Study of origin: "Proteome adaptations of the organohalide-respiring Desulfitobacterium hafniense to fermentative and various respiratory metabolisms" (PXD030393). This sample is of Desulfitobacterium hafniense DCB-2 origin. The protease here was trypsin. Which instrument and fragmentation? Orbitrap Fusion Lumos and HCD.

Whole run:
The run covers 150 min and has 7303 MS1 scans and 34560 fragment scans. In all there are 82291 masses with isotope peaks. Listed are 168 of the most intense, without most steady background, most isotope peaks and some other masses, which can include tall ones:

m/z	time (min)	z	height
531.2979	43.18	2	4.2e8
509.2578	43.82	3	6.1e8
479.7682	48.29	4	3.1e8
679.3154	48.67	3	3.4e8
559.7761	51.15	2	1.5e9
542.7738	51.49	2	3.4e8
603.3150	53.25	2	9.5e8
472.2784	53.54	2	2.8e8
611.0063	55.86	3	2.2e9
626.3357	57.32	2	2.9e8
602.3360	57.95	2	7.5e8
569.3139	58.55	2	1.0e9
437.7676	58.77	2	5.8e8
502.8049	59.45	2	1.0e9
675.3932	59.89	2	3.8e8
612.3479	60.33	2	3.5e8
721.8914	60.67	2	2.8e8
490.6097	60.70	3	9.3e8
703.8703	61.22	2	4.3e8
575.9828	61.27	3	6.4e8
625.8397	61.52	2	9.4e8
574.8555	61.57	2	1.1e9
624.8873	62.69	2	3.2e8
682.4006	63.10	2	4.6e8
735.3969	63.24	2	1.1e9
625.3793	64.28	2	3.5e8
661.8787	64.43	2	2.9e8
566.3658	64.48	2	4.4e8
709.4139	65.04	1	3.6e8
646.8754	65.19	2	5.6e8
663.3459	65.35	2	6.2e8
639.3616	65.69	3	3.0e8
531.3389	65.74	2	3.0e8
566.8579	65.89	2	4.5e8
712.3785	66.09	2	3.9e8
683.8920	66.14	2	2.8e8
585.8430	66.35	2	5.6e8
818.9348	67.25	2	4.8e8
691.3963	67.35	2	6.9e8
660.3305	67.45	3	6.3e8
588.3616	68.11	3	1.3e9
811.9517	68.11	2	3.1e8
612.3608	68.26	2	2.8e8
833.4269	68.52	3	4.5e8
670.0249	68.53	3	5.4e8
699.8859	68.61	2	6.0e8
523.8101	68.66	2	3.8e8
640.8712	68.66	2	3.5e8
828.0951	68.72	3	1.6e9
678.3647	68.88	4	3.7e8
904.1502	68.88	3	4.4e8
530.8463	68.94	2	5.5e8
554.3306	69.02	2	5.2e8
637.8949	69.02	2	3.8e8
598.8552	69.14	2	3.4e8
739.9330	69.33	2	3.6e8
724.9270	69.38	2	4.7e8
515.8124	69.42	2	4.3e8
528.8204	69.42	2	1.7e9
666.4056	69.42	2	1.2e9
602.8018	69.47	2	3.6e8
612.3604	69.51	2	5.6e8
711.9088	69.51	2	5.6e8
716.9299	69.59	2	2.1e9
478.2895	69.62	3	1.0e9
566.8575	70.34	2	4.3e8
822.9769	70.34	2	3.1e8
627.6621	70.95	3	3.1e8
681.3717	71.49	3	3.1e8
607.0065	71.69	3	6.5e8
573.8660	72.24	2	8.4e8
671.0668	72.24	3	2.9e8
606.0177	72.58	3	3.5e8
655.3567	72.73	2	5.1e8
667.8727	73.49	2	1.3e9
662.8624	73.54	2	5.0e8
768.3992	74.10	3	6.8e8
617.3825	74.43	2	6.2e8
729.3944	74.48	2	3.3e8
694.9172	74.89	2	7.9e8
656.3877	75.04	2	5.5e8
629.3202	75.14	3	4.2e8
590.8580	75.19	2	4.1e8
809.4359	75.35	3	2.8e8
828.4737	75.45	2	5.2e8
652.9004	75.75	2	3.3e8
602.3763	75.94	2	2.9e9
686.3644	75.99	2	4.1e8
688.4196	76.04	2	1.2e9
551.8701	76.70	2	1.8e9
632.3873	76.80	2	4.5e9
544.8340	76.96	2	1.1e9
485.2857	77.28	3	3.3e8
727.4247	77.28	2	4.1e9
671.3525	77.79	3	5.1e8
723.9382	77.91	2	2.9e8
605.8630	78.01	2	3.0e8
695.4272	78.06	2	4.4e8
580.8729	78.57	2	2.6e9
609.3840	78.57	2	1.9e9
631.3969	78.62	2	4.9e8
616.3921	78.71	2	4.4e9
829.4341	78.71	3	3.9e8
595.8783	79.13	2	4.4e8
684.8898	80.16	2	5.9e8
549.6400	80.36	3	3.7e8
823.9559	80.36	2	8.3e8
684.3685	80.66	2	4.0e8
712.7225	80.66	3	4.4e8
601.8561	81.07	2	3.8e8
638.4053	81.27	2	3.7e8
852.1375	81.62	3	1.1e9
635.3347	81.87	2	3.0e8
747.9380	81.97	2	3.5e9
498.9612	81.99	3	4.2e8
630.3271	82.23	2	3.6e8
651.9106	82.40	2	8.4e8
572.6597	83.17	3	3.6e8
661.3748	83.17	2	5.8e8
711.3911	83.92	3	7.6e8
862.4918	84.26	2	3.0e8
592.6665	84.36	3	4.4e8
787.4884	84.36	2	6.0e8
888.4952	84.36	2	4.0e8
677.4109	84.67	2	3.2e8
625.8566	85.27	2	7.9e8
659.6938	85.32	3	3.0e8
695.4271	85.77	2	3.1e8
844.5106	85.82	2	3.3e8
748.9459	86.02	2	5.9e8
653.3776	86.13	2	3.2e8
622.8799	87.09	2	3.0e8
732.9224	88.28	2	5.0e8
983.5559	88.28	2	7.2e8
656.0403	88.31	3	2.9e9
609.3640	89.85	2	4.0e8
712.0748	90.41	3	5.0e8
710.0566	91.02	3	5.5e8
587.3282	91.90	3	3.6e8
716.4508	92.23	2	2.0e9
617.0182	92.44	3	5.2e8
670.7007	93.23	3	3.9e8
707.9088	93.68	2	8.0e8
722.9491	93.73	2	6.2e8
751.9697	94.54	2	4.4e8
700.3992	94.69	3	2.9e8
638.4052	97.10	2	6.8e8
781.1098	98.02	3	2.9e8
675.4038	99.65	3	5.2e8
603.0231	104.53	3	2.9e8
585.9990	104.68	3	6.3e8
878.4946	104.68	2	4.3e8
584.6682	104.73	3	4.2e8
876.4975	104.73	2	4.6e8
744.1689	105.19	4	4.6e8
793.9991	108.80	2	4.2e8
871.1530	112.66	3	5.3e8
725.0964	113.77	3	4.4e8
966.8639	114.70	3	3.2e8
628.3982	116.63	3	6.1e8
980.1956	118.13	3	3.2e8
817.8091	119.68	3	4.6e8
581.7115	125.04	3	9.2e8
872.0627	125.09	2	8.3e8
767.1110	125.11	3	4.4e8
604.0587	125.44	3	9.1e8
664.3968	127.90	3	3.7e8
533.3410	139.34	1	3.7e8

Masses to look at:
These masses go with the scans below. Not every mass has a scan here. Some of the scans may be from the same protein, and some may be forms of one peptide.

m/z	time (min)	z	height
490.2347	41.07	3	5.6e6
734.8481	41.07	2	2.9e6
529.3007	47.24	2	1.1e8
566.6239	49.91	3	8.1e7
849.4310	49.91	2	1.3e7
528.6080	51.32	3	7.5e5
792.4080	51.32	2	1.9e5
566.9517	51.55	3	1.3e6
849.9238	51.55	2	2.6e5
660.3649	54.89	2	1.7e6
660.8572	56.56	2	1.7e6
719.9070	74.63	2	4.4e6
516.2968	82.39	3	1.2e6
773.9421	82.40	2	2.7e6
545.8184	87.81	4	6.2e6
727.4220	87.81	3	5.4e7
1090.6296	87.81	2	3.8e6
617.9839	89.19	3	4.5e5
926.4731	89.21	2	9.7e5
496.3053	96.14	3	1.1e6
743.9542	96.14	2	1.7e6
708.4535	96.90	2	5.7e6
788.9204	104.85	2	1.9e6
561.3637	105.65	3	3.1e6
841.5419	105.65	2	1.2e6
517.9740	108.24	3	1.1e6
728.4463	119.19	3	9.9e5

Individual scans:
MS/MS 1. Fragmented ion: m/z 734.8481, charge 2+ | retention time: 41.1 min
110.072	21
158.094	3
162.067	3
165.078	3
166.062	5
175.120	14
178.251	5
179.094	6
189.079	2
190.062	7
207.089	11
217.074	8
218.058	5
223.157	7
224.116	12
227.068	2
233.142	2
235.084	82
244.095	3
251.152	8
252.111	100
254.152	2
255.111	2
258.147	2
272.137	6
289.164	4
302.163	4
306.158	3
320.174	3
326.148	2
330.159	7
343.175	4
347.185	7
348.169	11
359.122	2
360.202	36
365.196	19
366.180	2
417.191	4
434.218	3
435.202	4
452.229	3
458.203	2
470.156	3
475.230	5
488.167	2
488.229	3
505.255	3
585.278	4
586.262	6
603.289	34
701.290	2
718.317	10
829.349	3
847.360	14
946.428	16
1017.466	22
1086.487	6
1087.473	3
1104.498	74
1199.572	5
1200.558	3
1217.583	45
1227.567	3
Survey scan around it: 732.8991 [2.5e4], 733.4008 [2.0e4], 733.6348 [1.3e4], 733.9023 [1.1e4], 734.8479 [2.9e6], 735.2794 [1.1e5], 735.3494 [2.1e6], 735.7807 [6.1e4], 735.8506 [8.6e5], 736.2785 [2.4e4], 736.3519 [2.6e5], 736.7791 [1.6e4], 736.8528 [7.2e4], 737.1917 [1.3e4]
Likeliest peptide: NHLSAVEDQDANR
Estimated probability: 99%
Explained peaks: 175.120 y1, 289.164 y2, 360.202 y3, 475.230 y4, 603.289 y5, 718.317 y6, 847.360 y7, 946.428 y8, 1017.466 y9, 1104.498 y10, 1217.583 y11, 252.111 b2, 365.196 b3, 452.229 b4, 158.094 y1-NH3, 272.137 y2-NH3, 343.175 y3-NH3, 458.203 y4-NH3, 585.278 y5-H2O, 586.262 y5-NH3, 701.290 y6-NH3, 829.349 y7-H2O, 1086.487 y10-H2O, 1087.473 y10-NH3, 1199.572 y11-H2O, 1200.558 y11-NH3, 235.084 b2-NH3, 347.185 b3-H2O, 348.169 b3-NH3, 434.218 b4-H2O, 435.202 b4-NH3, 505.255 b5-H2O, 224.116 a2, 223.157 internal HL-CO, 244.095 internal DQ, 251.152 internal HL, 258.147 internal SAV, 359.122 internal DQD, 488.167 internal EDQD, 110.072 immonium H

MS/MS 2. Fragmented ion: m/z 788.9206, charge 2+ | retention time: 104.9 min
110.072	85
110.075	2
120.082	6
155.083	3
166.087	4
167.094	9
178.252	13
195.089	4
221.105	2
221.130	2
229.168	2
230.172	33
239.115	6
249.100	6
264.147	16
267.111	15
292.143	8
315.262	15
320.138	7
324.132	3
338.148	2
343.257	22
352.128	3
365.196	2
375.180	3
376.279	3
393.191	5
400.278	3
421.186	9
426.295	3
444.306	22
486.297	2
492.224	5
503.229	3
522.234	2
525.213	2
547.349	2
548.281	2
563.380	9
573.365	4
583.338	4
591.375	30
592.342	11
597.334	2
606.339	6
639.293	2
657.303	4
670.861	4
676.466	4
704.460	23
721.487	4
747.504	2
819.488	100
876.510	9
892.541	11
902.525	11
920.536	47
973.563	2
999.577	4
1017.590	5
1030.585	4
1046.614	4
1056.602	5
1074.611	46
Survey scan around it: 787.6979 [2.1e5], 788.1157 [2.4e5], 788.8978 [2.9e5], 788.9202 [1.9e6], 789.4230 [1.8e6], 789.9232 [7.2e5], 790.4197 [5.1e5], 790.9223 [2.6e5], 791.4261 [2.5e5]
Likeliest peptide: (tmt)-ITFLDTPGHEAF
Estimated probability: 99%
Explained peaks: 166.087 y1, 503.229 y4, 657.303 y6, 343.257 b1, 444.306 b2, 591.375 b3, 704.460 b4, 819.488 b5, 920.536 b6, 1017.590 b7, 1074.611 b8, 606.339 b9 2+, 670.861 b10 2+, 639.293 y6-H2O, 426.295 b2-H2O, 573.365 b3-H2O, 902.525 b6-H2O, 999.577 b7-H2O, 1056.602 b8-H2O, 597.334 b9-H2O 2+, 315.262 a1, 563.380 a3, 676.466 a4, 892.541 a6, 1046.614 a8, 155.083 internal PG, 167.094 internal GH-CO, 195.089 internal GH, 239.115 internal HE-CO, 249.100 internal HE-H2O, 267.111 internal HE, 292.143 internal PGH, 320.138 internal HEA-H2O, 324.132 internal GHE, 338.148 internal HEA, 393.191 internal TPGH, 421.186 internal PGHE, 492.224 internal PGHEA, 110.072 immonium H, 120.082 immonium F, 230.172 cleaved tag

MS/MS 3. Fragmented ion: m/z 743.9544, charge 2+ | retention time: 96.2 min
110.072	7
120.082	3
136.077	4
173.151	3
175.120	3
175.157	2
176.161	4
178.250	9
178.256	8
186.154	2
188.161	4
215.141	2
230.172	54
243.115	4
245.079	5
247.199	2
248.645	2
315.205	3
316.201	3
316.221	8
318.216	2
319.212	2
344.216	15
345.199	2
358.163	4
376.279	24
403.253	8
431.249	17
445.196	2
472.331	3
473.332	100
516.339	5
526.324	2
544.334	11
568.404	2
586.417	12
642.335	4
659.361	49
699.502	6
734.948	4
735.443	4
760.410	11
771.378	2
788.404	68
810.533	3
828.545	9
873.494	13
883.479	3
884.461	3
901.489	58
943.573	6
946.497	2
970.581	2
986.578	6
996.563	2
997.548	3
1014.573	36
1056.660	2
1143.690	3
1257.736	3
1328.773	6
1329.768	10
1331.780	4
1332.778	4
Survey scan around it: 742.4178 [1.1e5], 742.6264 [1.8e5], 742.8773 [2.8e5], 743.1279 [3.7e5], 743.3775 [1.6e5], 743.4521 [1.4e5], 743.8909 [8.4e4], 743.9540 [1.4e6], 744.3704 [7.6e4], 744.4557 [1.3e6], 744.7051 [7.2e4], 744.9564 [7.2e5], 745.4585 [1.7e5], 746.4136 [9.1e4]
Likeliest peptide: (tmt)-NSLDELLPK(tmt)
Estimated probability: 99%
Explained peaks: 376.279 y1, 473.332 y2, 586.417 y3, 699.502 y4, 828.545 y5, 943.573 y6, 1056.660 y7, 1143.690 y8, 344.216 b1, 431.249 b2, 544.334 b3, 659.361 b4, 788.404 b5, 901.489 b6, 1014.573 b7, 568.404 y3-H2O, 810.533 y5-H2O, 526.324 b3-H2O, 642.335 b4-NH3, 771.378 b5-NH3, 883.479 b6-H2O, 884.461 b6-NH3, 996.563 b7-H2O, 997.548 b7-NH3, 316.221 a1, 403.253 a2, 516.339 a3, 760.410 a5, 873.494 a6, 986.578 a7, 734.948 precursor-H2O 2+, 735.443 precursor-NH3 2+, 245.079 internal DE, 358.163 internal LDE, 445.196 internal SLDE, 230.172 cleaved tag

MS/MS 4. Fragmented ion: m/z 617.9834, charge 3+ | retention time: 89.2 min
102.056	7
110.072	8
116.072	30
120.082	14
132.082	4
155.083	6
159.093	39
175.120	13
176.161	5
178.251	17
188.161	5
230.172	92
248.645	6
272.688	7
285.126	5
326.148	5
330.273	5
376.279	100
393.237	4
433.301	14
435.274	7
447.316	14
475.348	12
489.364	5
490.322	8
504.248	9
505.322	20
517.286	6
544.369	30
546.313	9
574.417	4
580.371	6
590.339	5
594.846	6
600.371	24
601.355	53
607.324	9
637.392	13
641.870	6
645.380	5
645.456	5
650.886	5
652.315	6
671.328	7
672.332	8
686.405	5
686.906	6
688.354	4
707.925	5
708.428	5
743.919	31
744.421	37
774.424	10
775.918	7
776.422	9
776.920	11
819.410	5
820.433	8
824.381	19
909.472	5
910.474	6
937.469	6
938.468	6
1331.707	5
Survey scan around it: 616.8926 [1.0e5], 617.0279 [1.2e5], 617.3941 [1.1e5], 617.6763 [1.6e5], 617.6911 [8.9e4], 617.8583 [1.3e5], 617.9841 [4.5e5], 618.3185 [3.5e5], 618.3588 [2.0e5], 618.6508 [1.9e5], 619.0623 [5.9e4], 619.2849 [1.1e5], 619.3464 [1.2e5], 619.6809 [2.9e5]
Likeliest peptide: (tmt)-C(cam)NLTNAENVGDFIR
Estimated probability: 90%
Explained peaks: 175.120 y1, 435.274 y3, 607.324 y5, 820.433 y7, 504.248 b2, 102.056 immonium E, 120.082 immonium F, 230.172 cleaved tag

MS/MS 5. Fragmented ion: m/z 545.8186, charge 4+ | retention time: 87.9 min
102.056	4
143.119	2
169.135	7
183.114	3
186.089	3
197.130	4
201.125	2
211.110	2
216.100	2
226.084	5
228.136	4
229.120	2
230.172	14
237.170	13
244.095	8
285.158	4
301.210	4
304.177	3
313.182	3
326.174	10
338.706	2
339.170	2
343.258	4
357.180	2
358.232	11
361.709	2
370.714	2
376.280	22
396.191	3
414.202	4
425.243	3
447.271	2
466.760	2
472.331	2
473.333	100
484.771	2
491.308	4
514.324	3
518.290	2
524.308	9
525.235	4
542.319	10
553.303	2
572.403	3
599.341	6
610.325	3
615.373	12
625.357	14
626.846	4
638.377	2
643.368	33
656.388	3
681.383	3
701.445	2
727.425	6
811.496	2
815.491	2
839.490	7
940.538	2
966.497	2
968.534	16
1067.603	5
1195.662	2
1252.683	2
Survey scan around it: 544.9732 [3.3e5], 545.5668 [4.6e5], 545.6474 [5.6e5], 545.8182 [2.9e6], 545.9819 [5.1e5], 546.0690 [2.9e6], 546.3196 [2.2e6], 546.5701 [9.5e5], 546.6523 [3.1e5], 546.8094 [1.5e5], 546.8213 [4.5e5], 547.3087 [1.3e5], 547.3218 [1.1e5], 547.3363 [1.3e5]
Likeliest peptide: (tmt)-AGPSTPVEVQGLNEVPK(tmt)
Estimated probability: 99%
Explained peaks: 376.280 y1, 473.333 y2, 237.170 y2 2+, 572.403 y3, 701.445 y4, 815.491 y5, 940.538 y16 2+, 301.210 b1, 358.232 b2, 542.319 b4, 643.368 b5, 839.490 b7, 968.534 b8, 1067.603 b9, 1195.662 b10, 1252.683 b11, 524.308 b4-H2O, 625.357 b5-H2O, 514.324 a4, 615.373 a5, 811.496 a7, 727.425 precursor 3+, 169.135 internal PV-CO, 186.089 internal QG, 197.130 internal PV, 201.125 internal VE-CO, 211.110 internal VE-H2O, 216.100 internal NE-CO, 226.084 internal NE-H2O, 228.136 internal VQ, 229.120 internal VE, 244.095 internal NE, 285.158 internal VQG, 326.174 internal PVE, 339.170 internal EVQ-H2O, 357.180 internal EVQ, 414.202 internal EVQG, 425.243 internal PVEV, 553.303 internal PVEVQ, 610.325 internal PVEVQG, 102.056 immonium E, 230.172 cleaved tag

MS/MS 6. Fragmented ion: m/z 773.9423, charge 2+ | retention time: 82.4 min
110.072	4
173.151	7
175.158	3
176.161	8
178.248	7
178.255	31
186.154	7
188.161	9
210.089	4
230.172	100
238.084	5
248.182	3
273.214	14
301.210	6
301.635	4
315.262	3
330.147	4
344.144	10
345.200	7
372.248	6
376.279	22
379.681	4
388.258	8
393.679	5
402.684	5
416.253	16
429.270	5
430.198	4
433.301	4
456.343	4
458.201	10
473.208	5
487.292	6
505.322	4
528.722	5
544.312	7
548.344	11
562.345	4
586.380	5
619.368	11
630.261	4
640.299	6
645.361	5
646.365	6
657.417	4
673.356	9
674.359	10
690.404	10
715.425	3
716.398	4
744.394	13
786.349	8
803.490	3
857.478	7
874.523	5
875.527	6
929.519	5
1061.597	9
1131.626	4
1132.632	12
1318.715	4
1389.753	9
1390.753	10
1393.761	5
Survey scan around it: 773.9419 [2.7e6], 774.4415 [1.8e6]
Likeliest peptide: (tmt)-WAGEALAGGEK(tmt)
Estimated probability: 99%
Explained peaks: 376.279 y1, 505.322 y2, 562.345 y3, 619.368 y4, 690.404 y5, 803.490 y6, 874.523 y7, 1131.626 y10, 416.253 b1, 487.292 b2, 544.312 b3, 673.356 b4, 744.394 b5, 857.478 b6, 388.258 a1, 645.361 a4, 716.398 a5, 230.172 cleaved tag

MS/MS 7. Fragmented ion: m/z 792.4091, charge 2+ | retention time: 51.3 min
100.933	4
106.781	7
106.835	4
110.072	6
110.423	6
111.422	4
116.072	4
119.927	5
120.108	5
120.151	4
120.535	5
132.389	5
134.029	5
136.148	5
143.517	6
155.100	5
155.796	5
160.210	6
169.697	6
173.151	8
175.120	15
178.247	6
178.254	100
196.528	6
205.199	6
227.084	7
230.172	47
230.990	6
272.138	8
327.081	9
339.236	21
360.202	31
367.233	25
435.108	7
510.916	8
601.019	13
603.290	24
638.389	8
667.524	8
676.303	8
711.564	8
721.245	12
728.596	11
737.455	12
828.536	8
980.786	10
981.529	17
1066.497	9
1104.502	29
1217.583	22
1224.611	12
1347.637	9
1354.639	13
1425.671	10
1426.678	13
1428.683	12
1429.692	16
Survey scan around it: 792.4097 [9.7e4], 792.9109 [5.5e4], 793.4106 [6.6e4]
Against scan 1, the neutral mass is about 115.12 Da heavier. Recurring here: that scan's y1, y3, y5, y10 and y11. Shifted by that mass: scan 1's b2 to 367.233 (b1 here).
Likeliest peptide: (tmt)-HLSAVEDQDANR
Estimated probability: 99%
Explained peaks: 175.120 y1, 360.202 y3, 603.290 y5, 1104.502 y10, 1217.583 y11, 367.233 b1, 638.389 b4, 737.455 b5, 981.529 b7, 1224.611 b9, 272.138 y2-NH3, 339.236 a1, 110.072 immonium H, 230.172 cleaved tag

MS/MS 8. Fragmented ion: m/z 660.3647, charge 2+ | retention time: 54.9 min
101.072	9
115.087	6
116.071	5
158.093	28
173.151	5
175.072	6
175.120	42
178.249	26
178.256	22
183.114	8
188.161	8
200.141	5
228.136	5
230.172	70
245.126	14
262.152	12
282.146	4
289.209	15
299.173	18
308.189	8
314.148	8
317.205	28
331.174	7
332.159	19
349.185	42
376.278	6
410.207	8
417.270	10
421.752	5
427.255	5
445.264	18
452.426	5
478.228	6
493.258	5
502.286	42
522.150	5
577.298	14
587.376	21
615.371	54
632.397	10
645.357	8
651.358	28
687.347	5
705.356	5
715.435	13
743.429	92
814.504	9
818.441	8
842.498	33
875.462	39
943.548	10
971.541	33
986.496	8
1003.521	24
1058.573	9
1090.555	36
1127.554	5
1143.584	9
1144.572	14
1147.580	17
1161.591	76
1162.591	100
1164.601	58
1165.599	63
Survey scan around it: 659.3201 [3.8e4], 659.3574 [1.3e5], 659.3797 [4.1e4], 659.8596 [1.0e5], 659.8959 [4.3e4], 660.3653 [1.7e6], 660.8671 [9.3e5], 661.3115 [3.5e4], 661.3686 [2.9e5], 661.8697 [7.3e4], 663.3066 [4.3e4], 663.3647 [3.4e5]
Likeliest peptide: (tmt)-SQGLQVESSR
Estimated probability: 99%
Explained peaks: 175.120 y1, 262.152 y2, 349.185 y3, 478.228 y4, 577.298 y5, 705.356 y6, 818.441 y7, 875.462 y8, 1003.521 y9, 317.205 b1, 445.264 b2, 502.286 b3, 615.371 b4, 743.429 b5, 842.498 b6, 971.541 b7, 1058.573 b8, 158.093 y1-NH3, 245.126 y2-NH3, 331.174 y3-H2O, 332.159 y3-NH3, 687.347 y6-H2O, 986.496 y9-NH3, 493.258 y9-H2O 2+, 427.255 b2-H2O, 289.209 a1, 417.270 a2, 587.376 a4, 715.435 a5, 814.504 a6, 943.548 a7, 651.358 precursor-H2O 2+, 175.072 internal SS, 200.141 internal QV-CO, 228.136 internal QV, 299.173 internal QGL, 101.072 immonium Q, 230.172 cleaved tag

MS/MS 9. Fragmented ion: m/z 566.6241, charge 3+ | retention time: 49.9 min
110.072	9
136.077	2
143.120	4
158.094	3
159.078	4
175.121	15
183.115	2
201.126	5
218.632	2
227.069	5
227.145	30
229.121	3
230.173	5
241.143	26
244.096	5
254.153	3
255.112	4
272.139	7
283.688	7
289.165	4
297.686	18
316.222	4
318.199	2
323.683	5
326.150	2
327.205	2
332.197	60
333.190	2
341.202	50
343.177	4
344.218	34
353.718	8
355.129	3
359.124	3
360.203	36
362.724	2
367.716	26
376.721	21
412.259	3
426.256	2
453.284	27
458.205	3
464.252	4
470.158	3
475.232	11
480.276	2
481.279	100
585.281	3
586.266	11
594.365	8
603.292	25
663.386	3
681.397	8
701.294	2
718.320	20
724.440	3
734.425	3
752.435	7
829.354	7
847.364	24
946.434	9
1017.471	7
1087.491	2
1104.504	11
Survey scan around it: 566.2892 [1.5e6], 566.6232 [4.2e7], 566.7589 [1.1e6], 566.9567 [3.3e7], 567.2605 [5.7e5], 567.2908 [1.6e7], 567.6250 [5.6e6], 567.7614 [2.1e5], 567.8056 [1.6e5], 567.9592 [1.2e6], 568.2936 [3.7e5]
Relative to scan 1, this peptide measures about 229.17 Da heavier. Recurring here: scan 1's y3, y4, y5, y6, y7, y8, y9 and y10. Moved by the same mass: that scan's b2 to 481.279, b3 to 594.365, b4 to 681.397.
Likeliest peptide: (tmt)-NHLSAVEDQDANR
Estimated probability: 99%
Explained peaks: 175.121 y1, 289.165 y2, 360.203 y3, 475.232 y4, 603.292 y5, 718.320 y6, 847.364 y7, 946.434 y8, 1017.471 y9, 1104.504 y10, 344.218 b1, 481.279 b2, 241.143 b2 2+, 594.365 b3, 297.686 b3 2+, 681.397 b4, 341.202 b4 2+, 752.435 b5, 376.721 b5 2+, 426.256 b6 2+, 158.094 y1-NH3, 272.139 y2-NH3, 343.177 y3-NH3, 458.205 y4-NH3, 585.281 y5-H2O, 586.266 y5-NH3, 701.294 y6-NH3, 829.354 y7-H2O, 464.252 b2-NH3, 663.386 b4-H2O, 332.197 b4-H2O 2+, 734.425 b5-H2O, 367.716 b5-H2O 2+, 316.222 a1, 453.284 a2, 724.440 a5, 159.078 internal SA, 183.115 internal LS-H2O, 201.126 internal LS, 229.121 internal VE, 244.096 internal DQ, 359.124 internal DQD, 110.072 immonium H, 230.173 cleaved tag

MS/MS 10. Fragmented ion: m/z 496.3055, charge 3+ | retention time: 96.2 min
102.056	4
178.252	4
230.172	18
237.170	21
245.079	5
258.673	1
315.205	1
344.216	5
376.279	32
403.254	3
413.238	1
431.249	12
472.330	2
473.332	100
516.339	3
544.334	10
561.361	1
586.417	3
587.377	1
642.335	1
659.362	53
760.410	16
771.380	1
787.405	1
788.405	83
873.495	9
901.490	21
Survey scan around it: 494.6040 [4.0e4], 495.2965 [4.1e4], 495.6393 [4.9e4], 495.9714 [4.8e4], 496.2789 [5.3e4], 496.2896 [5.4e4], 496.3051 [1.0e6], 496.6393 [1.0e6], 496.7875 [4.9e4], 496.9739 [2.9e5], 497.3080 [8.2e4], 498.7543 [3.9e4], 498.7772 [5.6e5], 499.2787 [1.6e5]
Same neutral mass as scan 3, in a different charge state and at about the same time. The peaks in common include scan 3's b2, b3, b4, b5, b6, y1, y2 and y3.
Likeliest peptide: (tmt)-NSLDELLPK(tmt)
Estimated probability: 99%
Explained peaks: 376.279 y1, 473.332 y2, 237.170 y2 2+, 586.417 y3, 344.216 b1, 431.249 b2, 544.334 b3, 659.362 b4, 788.405 b5, 901.490 b6, 413.238 b2-H2O, 642.335 b4-NH3, 771.380 b5-NH3, 403.254 a2, 516.339 a3, 760.410 a5, 873.495 a6, 245.079 internal DE, 102.056 immonium E, 230.172 cleaved tag

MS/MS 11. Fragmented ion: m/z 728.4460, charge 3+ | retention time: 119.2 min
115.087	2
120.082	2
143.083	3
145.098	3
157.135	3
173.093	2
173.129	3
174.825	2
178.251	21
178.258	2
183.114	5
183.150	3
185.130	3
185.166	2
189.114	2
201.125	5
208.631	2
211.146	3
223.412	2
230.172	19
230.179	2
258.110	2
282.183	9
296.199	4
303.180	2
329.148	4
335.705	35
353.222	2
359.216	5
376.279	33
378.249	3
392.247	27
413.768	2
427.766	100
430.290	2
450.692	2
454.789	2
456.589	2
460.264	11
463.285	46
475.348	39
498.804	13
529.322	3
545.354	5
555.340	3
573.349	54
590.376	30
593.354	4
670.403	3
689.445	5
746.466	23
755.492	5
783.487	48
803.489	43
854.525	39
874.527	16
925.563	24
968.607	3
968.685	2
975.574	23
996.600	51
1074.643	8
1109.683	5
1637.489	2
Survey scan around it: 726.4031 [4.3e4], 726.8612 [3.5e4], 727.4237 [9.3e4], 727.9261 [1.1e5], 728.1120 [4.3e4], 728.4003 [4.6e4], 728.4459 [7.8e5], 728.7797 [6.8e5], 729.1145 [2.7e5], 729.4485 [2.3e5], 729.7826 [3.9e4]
Likeliest peptide: (tmt)-ETLPLAAAIVTAGGVDVK(tmt)
Estimated probability: 99%
Explained peaks: 376.279 y1, 475.348 y2, 590.376 y3, 689.445 y4, 746.466 y5, 803.489 y6, 874.527 y7, 975.574 y8, 1074.643 y9, 359.216 b1, 460.264 b2, 573.349 b3, 670.403 b4, 783.487 b5, 854.525 b6, 925.563 b7, 996.600 b8, 1109.683 b9, 555.340 b3-H2O, 545.354 a3, 755.492 a5, 968.607 a8, 115.087 internal AA-CO, 143.083 internal AA, 145.098 internal TA-CO, 157.135 internal LA-CO, 173.093 internal TA, 173.129 internal VT-CO, 183.114 internal VT-H2O, 183.150 internal LP-CO, 185.130 internal LA, 201.125 internal VT, 211.146 internal LP, 282.183 internal PLA, 329.148 internal GGVD, 353.222 internal PLAA, 230.172 cleaved tag

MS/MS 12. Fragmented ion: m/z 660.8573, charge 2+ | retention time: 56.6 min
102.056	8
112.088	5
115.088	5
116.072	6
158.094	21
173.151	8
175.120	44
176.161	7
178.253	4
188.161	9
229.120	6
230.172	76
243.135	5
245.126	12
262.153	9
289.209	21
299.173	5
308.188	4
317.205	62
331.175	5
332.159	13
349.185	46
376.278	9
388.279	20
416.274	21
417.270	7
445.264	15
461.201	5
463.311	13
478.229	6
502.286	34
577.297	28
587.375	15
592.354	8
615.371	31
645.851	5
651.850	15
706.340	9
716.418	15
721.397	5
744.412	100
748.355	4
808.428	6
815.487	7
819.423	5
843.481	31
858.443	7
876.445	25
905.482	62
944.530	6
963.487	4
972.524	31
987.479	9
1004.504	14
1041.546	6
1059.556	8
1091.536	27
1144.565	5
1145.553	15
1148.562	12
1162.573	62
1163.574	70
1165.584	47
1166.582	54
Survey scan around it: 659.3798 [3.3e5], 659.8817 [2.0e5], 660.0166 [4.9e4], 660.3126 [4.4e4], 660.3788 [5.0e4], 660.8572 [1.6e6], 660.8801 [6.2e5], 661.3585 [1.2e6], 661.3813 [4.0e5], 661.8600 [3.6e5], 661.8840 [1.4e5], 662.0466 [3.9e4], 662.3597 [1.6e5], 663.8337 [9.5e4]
Against scan 8, this peptide measures about 0.99 Da heavier. Shared peaks include that scan's b2, b3, b4, y1, y2, y3, y4 and y5. Moved by the same mass: scan 8's b5 to 744.412, b6 to 843.481, b7 to 972.524, b8 to 1059.556, y6 to 706.340.
Likeliest peptide: (tmt)-SQGLQ(deam)VESSR
Estimated probability: 99%
Explained peaks: 175.120 y1, 262.153 y2, 349.185 y3, 478.229 y4, 577.297 y5, 706.340 y6, 819.423 y7, 876.445 y8, 1004.504 y9, 317.205 b1, 445.264 b2, 502.286 b3, 615.371 b4, 744.412 b5, 843.481 b6, 972.524 b7, 1059.556 b8, 158.094 y1-NH3, 245.126 y2-NH3, 331.175 y3-H2O, 332.159 y3-NH3, 461.201 y4-NH3, 858.443 y8-H2O, 987.479 y9-NH3, 1041.546 b8-H2O, 289.209 a1, 417.270 a2, 587.375 a4, 716.418 a5, 815.487 a6, 944.530 a7, 651.850 precursor-H2O 2+, 229.120 internal Q(deam)V, 243.135 internal LQ(deam), 299.173 internal QGL, 102.056 immonium E, 112.088 immonium R-NH3, 230.172 cleaved tag

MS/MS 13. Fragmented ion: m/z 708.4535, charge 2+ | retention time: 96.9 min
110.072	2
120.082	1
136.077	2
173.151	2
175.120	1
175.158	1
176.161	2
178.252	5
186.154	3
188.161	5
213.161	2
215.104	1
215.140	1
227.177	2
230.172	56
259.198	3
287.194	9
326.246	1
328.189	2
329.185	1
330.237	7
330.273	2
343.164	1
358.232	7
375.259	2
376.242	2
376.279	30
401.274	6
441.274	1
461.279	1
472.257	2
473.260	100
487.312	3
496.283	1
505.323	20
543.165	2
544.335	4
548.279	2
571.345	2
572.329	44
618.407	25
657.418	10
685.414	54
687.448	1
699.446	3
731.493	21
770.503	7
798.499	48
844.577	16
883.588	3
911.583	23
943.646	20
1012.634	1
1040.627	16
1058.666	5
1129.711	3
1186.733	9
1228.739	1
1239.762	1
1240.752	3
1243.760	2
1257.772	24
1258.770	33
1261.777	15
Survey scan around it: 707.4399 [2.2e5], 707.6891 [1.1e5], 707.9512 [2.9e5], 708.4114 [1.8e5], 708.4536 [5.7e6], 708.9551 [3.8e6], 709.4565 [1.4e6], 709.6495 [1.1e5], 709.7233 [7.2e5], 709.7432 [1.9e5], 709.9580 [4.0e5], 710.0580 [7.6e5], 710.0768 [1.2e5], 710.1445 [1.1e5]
Likeliest peptide: (tmt)-GADVLLLEK(tmt)
Estimated probability: 60%
Alternative assignments: (tmt)-GADVIILEK(tmt) - 35%
Leucine and isoleucine cannot be told apart here.
Explained peaks under the best match: 376.279 y1, 505.323 y2, 618.407 y3, 731.493 y4, 844.577 y5, 943.646 y6, 1058.666 y7, 1129.711 y8, 287.194 b1, 358.232 b2, 473.260 b3, 572.329 b4, 685.414 b5, 798.499 b6, 911.583 b7, 1040.627 b8, 487.312 y2-H2O, 259.198 a1, 330.237 a2, 544.335 a4, 657.418 a5, 770.503 a6, 883.588 a7, 1012.634 a8, 699.446 precursor-H2O 2+, 213.161 internal VL, 215.104 internal DV, 227.177 internal LL, 326.246 internal VLL, 328.189 internal DVL, 441.274 internal DVLL, 230.172 cleaved tag

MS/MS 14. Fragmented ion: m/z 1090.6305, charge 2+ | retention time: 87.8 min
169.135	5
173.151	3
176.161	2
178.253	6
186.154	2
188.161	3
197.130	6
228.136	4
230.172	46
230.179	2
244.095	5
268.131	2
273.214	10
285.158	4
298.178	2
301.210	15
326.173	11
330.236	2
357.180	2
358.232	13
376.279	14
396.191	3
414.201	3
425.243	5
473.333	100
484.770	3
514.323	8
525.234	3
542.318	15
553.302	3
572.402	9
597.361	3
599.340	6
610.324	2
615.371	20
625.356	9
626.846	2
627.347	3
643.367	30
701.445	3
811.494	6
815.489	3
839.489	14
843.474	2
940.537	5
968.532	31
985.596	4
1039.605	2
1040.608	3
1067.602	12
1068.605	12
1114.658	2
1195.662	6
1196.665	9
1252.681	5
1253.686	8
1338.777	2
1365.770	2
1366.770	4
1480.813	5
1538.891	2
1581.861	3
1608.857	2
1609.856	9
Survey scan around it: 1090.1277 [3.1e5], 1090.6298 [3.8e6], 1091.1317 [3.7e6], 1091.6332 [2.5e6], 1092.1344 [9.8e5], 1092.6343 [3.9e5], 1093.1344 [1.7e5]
Same neutral mass as scan 5, at another charge and at about the same time. The peaks in common include scan 5's b9, b10, b11, y1, y2, y3, y4 and y5.
Likeliest peptide: (tmt)-AGPSTPVEVQGLNEVPK(tmt)
Estimated probability: 99%
Explained peaks: 376.279 y1, 473.333 y2, 572.402 y3, 701.445 y4, 815.489 y5, 985.596 y7, 301.210 b1, 358.232 b2, 542.318 b4, 643.367 b5, 839.489 b7, 968.532 b8, 1067.602 b9, 1195.662 b10, 1252.681 b11, 1365.770 b12, 1608.857 b14, 625.356 b5-H2O, 273.214 a1, 330.236 a2, 514.323 a4, 615.371 a5, 811.494 a7, 940.537 a8, 1039.605 a9, 169.135 internal PV-CO, 197.130 internal PV, 228.136 internal VQ, 244.095 internal NE, 285.158 internal VQG, 298.178 internal TPV, 326.173 internal PVE, 357.180 internal EVQ, 414.201 internal EVQG, 425.243 internal PVEV, 553.302 internal PVEVQ, 610.324 internal PVEVQG, 230.172 cleaved tag, 1040.608 a9 13C, 1068.605 b9 13C, 1253.686 b11 13C, 1366.770 b12 13C

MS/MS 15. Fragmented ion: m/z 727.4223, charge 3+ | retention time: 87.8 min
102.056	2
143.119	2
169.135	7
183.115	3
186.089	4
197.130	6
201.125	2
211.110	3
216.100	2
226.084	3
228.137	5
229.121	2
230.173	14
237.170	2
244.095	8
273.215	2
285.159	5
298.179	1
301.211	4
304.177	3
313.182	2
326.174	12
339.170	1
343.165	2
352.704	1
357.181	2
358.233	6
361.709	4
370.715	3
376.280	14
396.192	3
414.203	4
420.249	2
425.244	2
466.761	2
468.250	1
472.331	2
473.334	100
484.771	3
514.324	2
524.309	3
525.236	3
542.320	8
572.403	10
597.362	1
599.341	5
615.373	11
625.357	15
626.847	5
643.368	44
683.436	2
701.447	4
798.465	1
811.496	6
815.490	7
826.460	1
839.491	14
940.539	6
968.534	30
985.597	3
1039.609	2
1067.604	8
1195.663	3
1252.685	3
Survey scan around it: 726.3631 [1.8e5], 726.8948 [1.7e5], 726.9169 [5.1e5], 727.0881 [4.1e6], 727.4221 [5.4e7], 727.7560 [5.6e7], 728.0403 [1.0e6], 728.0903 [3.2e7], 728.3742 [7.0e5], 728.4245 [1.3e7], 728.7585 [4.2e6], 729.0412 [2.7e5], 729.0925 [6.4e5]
Same neutral mass as scan 5, in a different charge state and at about the same time. Recurring here: scan 5's b10, b11, y1, y2, y2 2+, y3, y4 and y5.
Likeliest peptide: (tmt)-AGPSTPVEVQGLNEVPK(tmt)
Estimated probability: 99%
Explained peaks: 376.280 y1, 473.334 y2, 237.170 y2 2+, 572.403 y3, 701.447 y4, 815.490 y5, 985.597 y7, 301.211 b1, 358.233 b2, 542.320 b4, 643.368 b5, 839.491 b7, 968.534 b8, 1067.604 b9, 1195.663 b10, 1252.685 b11, 683.436 y4-H2O, 798.465 y5-NH3, 524.309 b4-H2O, 625.357 b5-H2O, 273.215 a1, 514.324 a4, 615.373 a5, 811.496 a7, 940.539 a8, 1039.609 a9, 169.135 internal PV-CO, 186.089 internal QG, 197.130 internal PV, 201.125 internal VE-CO, 211.110 internal VE-H2O, 216.100 internal NE-CO, 226.084 internal NE-H2O, 228.137 internal VQ, 229.121 internal VE, 244.095 internal NE, 285.159 internal VQG, 298.179 internal TPV, 326.174 internal PVE, 339.170 internal EVQ-H2O, 343.165 internal NEV, 357.181 internal EVQ, 414.203 internal EVQG, 425.244 internal PVEV, 102.056 immonium E, 230.173 cleaved tag

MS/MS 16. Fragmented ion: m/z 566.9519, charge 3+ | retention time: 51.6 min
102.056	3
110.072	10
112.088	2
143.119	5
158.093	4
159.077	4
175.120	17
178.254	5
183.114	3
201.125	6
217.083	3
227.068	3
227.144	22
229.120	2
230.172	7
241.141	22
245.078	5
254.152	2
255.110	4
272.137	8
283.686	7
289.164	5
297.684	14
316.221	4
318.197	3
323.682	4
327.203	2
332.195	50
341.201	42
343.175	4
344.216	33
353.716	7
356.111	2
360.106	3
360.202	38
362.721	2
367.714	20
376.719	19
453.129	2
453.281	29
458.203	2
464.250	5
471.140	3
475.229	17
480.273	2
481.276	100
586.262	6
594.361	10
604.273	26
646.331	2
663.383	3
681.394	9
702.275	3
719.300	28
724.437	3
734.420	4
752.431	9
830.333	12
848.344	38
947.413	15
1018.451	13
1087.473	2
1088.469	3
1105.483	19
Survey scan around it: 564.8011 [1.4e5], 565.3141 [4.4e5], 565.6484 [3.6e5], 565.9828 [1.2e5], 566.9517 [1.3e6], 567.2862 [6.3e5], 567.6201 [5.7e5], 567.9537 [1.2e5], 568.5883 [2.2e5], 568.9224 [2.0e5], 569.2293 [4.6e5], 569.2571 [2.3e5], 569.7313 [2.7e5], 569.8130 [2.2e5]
Relative to scan 9, this peptide measures about 0.98 Da heavier. The peaks in common include scan 9's b4, b4 2+, b5, b5 2+, y1, y2, y3 and y4. Shifted by that mass: scan 9's y5 to 604.273, y6 to 719.300, y7 to 848.344, y8 to 947.413, y9 to 1018.451.
Likeliest peptide: (tmt)-NHLSAVEDQ(deam)DANR
Estimated probability: 99%
Explained peaks: 175.120 y1, 289.164 y2, 360.202 y3, 475.229 y4, 604.273 y5, 719.300 y6, 848.344 y7, 947.413 y8, 1018.451 y9, 1105.483 y10, 344.216 b1, 481.276 b2, 241.141 b2 2+, 594.361 b3, 297.684 b3 2+, 681.394 b4, 341.201 b4 2+, 752.431 b5, 376.719 b5 2+, 158.093 y1-NH3, 272.137 y2-NH3, 343.175 y3-NH3, 458.203 y4-NH3, 586.262 y5-H2O, 702.275 y6-NH3, 830.333 y7-H2O, 1087.473 y10-H2O, 464.250 b2-NH3, 663.383 b4-H2O, 332.195 b4-H2O 2+, 734.420 b5-H2O, 367.714 b5-H2O 2+, 316.221 a1, 453.281 a2, 724.437 a5, 159.077 internal SA, 183.114 internal LS-H2O, 201.125 internal LS, 217.083 internal ED-CO, 227.068 internal ED-H2O, 229.120 internal VE, 245.078 internal ED, 360.106 internal DQ(deam)D, 102.056 immonium E, 110.072 immonium H, 112.088 immonium R-NH3, 230.172 cleaved tag

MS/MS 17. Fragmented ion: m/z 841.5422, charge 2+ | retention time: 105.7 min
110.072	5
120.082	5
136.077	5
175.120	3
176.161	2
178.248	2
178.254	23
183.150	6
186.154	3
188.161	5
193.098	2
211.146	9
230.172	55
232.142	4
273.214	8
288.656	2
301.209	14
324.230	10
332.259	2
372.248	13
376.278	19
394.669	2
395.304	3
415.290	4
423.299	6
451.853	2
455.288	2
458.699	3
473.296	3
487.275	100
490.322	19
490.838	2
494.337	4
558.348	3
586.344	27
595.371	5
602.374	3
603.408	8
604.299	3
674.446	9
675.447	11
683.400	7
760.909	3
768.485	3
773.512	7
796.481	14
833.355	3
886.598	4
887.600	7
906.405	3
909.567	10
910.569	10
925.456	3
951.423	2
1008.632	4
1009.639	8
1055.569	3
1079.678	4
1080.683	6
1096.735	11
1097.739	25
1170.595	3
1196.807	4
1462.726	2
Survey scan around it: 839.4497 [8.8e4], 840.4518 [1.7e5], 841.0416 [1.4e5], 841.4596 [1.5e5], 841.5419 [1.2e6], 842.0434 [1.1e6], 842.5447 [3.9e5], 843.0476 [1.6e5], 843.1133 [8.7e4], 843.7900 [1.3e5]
Likeliest peptide: (tmt)-AADVPIIVAINK(tmt)
Estimated probability: 99%
Explained peaks: 376.278 y1, 490.322 y2, 603.408 y3, 674.446 y4, 773.512 y5, 886.598 y6, 1096.735 y8, 301.209 b1, 372.248 b2, 487.275 b3, 586.344 b4, 683.400 b5, 796.481 b6, 909.567 b7, 1008.632 b8, 1079.678 b9, 473.296 y2-NH3, 273.214 a1, 558.348 a4, 768.485 a6, 183.150 internal PI-CO, 211.146 internal PI, 324.230 internal PII, 423.299 internal VPII, 494.337 internal PIIVA, 230.172 cleaved tag, 910.569 b7 13C

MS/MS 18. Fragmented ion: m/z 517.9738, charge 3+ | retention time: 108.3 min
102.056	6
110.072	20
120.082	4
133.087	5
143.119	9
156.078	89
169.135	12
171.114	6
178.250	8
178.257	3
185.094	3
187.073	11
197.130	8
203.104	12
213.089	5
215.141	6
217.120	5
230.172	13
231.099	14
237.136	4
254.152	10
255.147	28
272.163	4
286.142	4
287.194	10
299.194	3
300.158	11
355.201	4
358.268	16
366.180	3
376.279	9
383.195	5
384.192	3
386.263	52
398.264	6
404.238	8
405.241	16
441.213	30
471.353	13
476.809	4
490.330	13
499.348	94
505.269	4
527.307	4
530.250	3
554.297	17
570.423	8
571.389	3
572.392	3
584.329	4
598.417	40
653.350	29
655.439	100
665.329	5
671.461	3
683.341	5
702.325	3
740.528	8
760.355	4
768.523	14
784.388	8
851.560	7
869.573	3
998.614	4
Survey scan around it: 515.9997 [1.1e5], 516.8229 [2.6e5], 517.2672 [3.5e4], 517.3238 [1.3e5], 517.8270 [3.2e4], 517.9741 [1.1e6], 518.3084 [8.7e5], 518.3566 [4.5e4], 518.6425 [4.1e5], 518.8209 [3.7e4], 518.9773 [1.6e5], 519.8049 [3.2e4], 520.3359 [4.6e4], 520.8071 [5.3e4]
Likeliest peptide: unassigned

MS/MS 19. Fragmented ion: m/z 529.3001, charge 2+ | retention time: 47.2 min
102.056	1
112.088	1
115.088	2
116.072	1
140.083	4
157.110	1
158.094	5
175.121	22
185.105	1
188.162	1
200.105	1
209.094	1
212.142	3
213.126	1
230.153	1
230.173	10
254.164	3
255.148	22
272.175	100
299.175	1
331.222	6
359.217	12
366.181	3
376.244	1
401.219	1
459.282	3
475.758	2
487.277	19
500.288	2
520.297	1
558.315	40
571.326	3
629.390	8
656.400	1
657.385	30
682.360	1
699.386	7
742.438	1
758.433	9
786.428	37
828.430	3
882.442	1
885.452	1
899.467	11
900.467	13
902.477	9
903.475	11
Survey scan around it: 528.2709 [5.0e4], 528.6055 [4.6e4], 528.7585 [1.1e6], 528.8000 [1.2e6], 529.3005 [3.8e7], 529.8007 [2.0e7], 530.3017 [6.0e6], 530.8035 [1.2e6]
Likeliest peptide: (tmt)-EQAVEPR
Estimated probability: 99%
Explained peaks: 175.121 y1, 272.175 y2, 401.219 y3, 500.288 y4, 571.326 y5, 699.386 y6, 359.217 b1, 487.277 b2, 558.315 b3, 657.385 b4, 786.428 b5, 157.110 y1-H2O, 158.094 y1-NH3, 254.164 y2-H2O, 255.148 y2-NH3, 682.360 y6-NH3, 331.222 a1, 459.282 a2, 629.390 a4, 758.433 a5, 520.297 precursor-H2O 2+, 200.105 internal QA, 299.175 internal QAV, 102.056 immonium E, 112.088 immonium R-NH3, 230.173 cleaved tag

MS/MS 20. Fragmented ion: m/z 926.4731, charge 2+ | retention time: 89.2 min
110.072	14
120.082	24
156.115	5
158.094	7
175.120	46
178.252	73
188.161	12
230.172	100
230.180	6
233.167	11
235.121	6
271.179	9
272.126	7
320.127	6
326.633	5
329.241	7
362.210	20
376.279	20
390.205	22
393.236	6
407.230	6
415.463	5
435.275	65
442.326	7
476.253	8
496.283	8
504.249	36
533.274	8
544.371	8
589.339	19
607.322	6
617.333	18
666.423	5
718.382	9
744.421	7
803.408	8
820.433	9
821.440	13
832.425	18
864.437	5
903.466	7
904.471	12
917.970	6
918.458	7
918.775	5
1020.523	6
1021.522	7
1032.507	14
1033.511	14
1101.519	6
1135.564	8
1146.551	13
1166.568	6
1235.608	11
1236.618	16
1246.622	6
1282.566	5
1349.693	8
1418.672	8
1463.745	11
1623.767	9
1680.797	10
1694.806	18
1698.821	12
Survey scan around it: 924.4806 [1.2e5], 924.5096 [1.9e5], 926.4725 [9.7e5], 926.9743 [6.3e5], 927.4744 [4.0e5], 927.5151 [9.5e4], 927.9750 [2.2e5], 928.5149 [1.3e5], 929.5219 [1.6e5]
The same neutral mass as scan 4, at another charge and at about the same time. Shared peaks include scan 4's b2, y1, y3, y5 and y7.
Likeliest peptide: (tmt)-C(cam)NLTNAENVGDFIR
Estimated probability: 99%
Explained peaks: 175.120 y1, 435.275 y3, 607.322 y5, 820.433 y7, 1020.523 y9, 1235.608 y11, 390.205 b1, 504.249 b2, 617.333 b3, 718.382 b4, 832.425 b5, 903.466 b6, 1032.507 b7, 1146.551 b8, 158.094 y1-NH3, 271.179 y2-NH3, 533.274 y4-NH3, 803.408 y7-NH3, 362.210 a1, 476.253 a2, 589.339 a3, 272.126 internal VGD, 320.127 internal GDF, 120.082 immonium F, 230.172 cleaved tag, 1021.522 y9 13C, 1033.511 b7 13C, 1236.618 y11 13C

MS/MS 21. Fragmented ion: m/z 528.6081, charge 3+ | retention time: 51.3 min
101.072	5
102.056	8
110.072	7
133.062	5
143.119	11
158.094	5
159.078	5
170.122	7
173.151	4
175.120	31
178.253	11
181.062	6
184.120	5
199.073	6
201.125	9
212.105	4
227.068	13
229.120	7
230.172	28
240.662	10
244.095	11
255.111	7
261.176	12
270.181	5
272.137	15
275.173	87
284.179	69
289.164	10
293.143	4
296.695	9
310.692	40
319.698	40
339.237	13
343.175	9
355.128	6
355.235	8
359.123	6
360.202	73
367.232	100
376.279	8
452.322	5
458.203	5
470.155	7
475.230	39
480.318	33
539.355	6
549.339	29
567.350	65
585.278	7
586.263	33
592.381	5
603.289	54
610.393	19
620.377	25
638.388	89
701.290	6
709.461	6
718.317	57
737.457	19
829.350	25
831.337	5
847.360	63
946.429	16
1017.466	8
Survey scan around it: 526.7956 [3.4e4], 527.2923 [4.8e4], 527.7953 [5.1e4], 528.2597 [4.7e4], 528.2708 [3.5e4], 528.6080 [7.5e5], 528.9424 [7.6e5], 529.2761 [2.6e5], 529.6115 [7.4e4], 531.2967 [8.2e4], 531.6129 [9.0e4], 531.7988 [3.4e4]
The same neutral mass as scan 7, at another charge and at about the same time. Recurring here: that scan's b1, b4, b5, y1, y3 and y5.
Likeliest peptide: (tmt)-HLSAVEDQDANR
Estimated probability: 99%
Explained peaks: 175.120 y1, 289.164 y2, 360.202 y3, 475.230 y4, 603.289 y5, 718.317 y6, 847.360 y7, 946.429 y8, 1017.466 y9, 367.232 b1, 184.120 b1 2+, 480.318 b2, 240.662 b2 2+, 567.350 b3, 284.179 b3 2+, 638.388 b4, 319.698 b4 2+, 737.457 b5, 158.094 y1-NH3, 272.137 y2-NH3, 343.175 y3-NH3, 458.203 y4-NH3, 585.278 y5-H2O, 586.263 y5-NH3, 293.143 y5-H2O 2+, 701.290 y6-NH3, 829.350 y7-H2O, 549.339 b3-H2O, 275.173 b3-H2O 2+, 620.377 b4-H2O, 310.692 b4-H2O 2+, 339.237 a1, 452.322 a2, 539.355 a3, 610.393 a4, 709.461 a5, 159.078 internal SA, 201.125 internal LS, 229.120 internal VE, 244.095 internal DQ, 359.123 internal DQD, 101.072 immonium Q, 102.056 immonium E, 110.072 immonium H, 230.172 cleaved tag

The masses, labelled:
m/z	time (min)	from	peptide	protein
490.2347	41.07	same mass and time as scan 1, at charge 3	NHLSAVEDQDANR	infB
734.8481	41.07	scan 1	NHLSAVEDQDANR	infB
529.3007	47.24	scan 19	(tmt)-EQAVEPR	infB
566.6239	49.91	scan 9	(tmt)-NHLSAVEDQDANR	infB
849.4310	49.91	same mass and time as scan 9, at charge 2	(tmt)-NHLSAVEDQDANR	infB
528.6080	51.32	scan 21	(tmt)-HLSAVEDQDANR	infB
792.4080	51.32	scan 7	(tmt)-HLSAVEDQDANR	infB
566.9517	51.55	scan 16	(tmt)-NHLSAVEDQ(deam)DANR	infB
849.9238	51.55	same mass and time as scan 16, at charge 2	(tmt)-NHLSAVEDQ(deam)DANR	infB
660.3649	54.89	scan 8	(tmt)-SQGLQVESSR	infB
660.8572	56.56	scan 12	(tmt)-SQGLQ(deam)VESSR	infB
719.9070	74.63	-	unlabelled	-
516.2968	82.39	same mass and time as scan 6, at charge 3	(tmt)-WAGEALAGGEK(tmt)	HI0933 family protein (B8FPI5)
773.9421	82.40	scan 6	(tmt)-WAGEALAGGEK(tmt)	HI0933 family protein (B8FPI5)
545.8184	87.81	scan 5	(tmt)-AGPSTPVEVQGLNEVPK(tmt)	infB
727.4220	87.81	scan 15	(tmt)-AGPSTPVEVQGLNEVPK(tmt)	infB
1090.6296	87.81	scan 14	(tmt)-AGPSTPVEVQGLNEVPK(tmt)	infB
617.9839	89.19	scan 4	(tmt)-C(cam)NLTNAENVGDFIR	HI0933 family protein (B8FPI5)
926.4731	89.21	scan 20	(tmt)-C(cam)NLTNAENVGDFIR	HI0933 family protein (B8FPI5)
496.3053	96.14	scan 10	(tmt)-NSLDELLPK(tmt)	HI0933 family protein (B8FPI5)
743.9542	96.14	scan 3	(tmt)-NSLDELLPK(tmt)	HI0933 family protein (B8FPI5)
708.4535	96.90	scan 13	(tmt)-GADVLLLEK(tmt) (I or L uncertain)	HI0933 family protein (B8FPI5)
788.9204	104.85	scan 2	(tmt)-ITFLDTPGHEAF	infB
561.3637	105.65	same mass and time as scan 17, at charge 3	(tmt)-AADVPIIVAINK(tmt)	infB
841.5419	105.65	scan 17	(tmt)-AADVPIIVAINK(tmt)	infB
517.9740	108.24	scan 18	unlabelled	-
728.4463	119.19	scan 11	(tmt)-ETLPLAAAIVTAGGVDVK(tmt)	HI0933 family protein (B8FPI5)

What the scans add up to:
- Scans 1, 2, 5, 7, 8, 9, 12, 14, 15, 16, 17, 19 and 21: 7 peptides of Translation initiation factor IF-2 (infB, Q24UI6). These scans cover residues 32-44, 56-62, 85-94, 522-533, 570-581 and 702-718 of its 971 residues.
- Scans 3, 4, 6, 10, 11, 13 and 20: 5 peptides of HI0933 family protein (Dhaf_3399, B8FPI5). These scans cover residues 26-34, 50-63, 253-263, 297-305 and 347-364 of its 419 residues.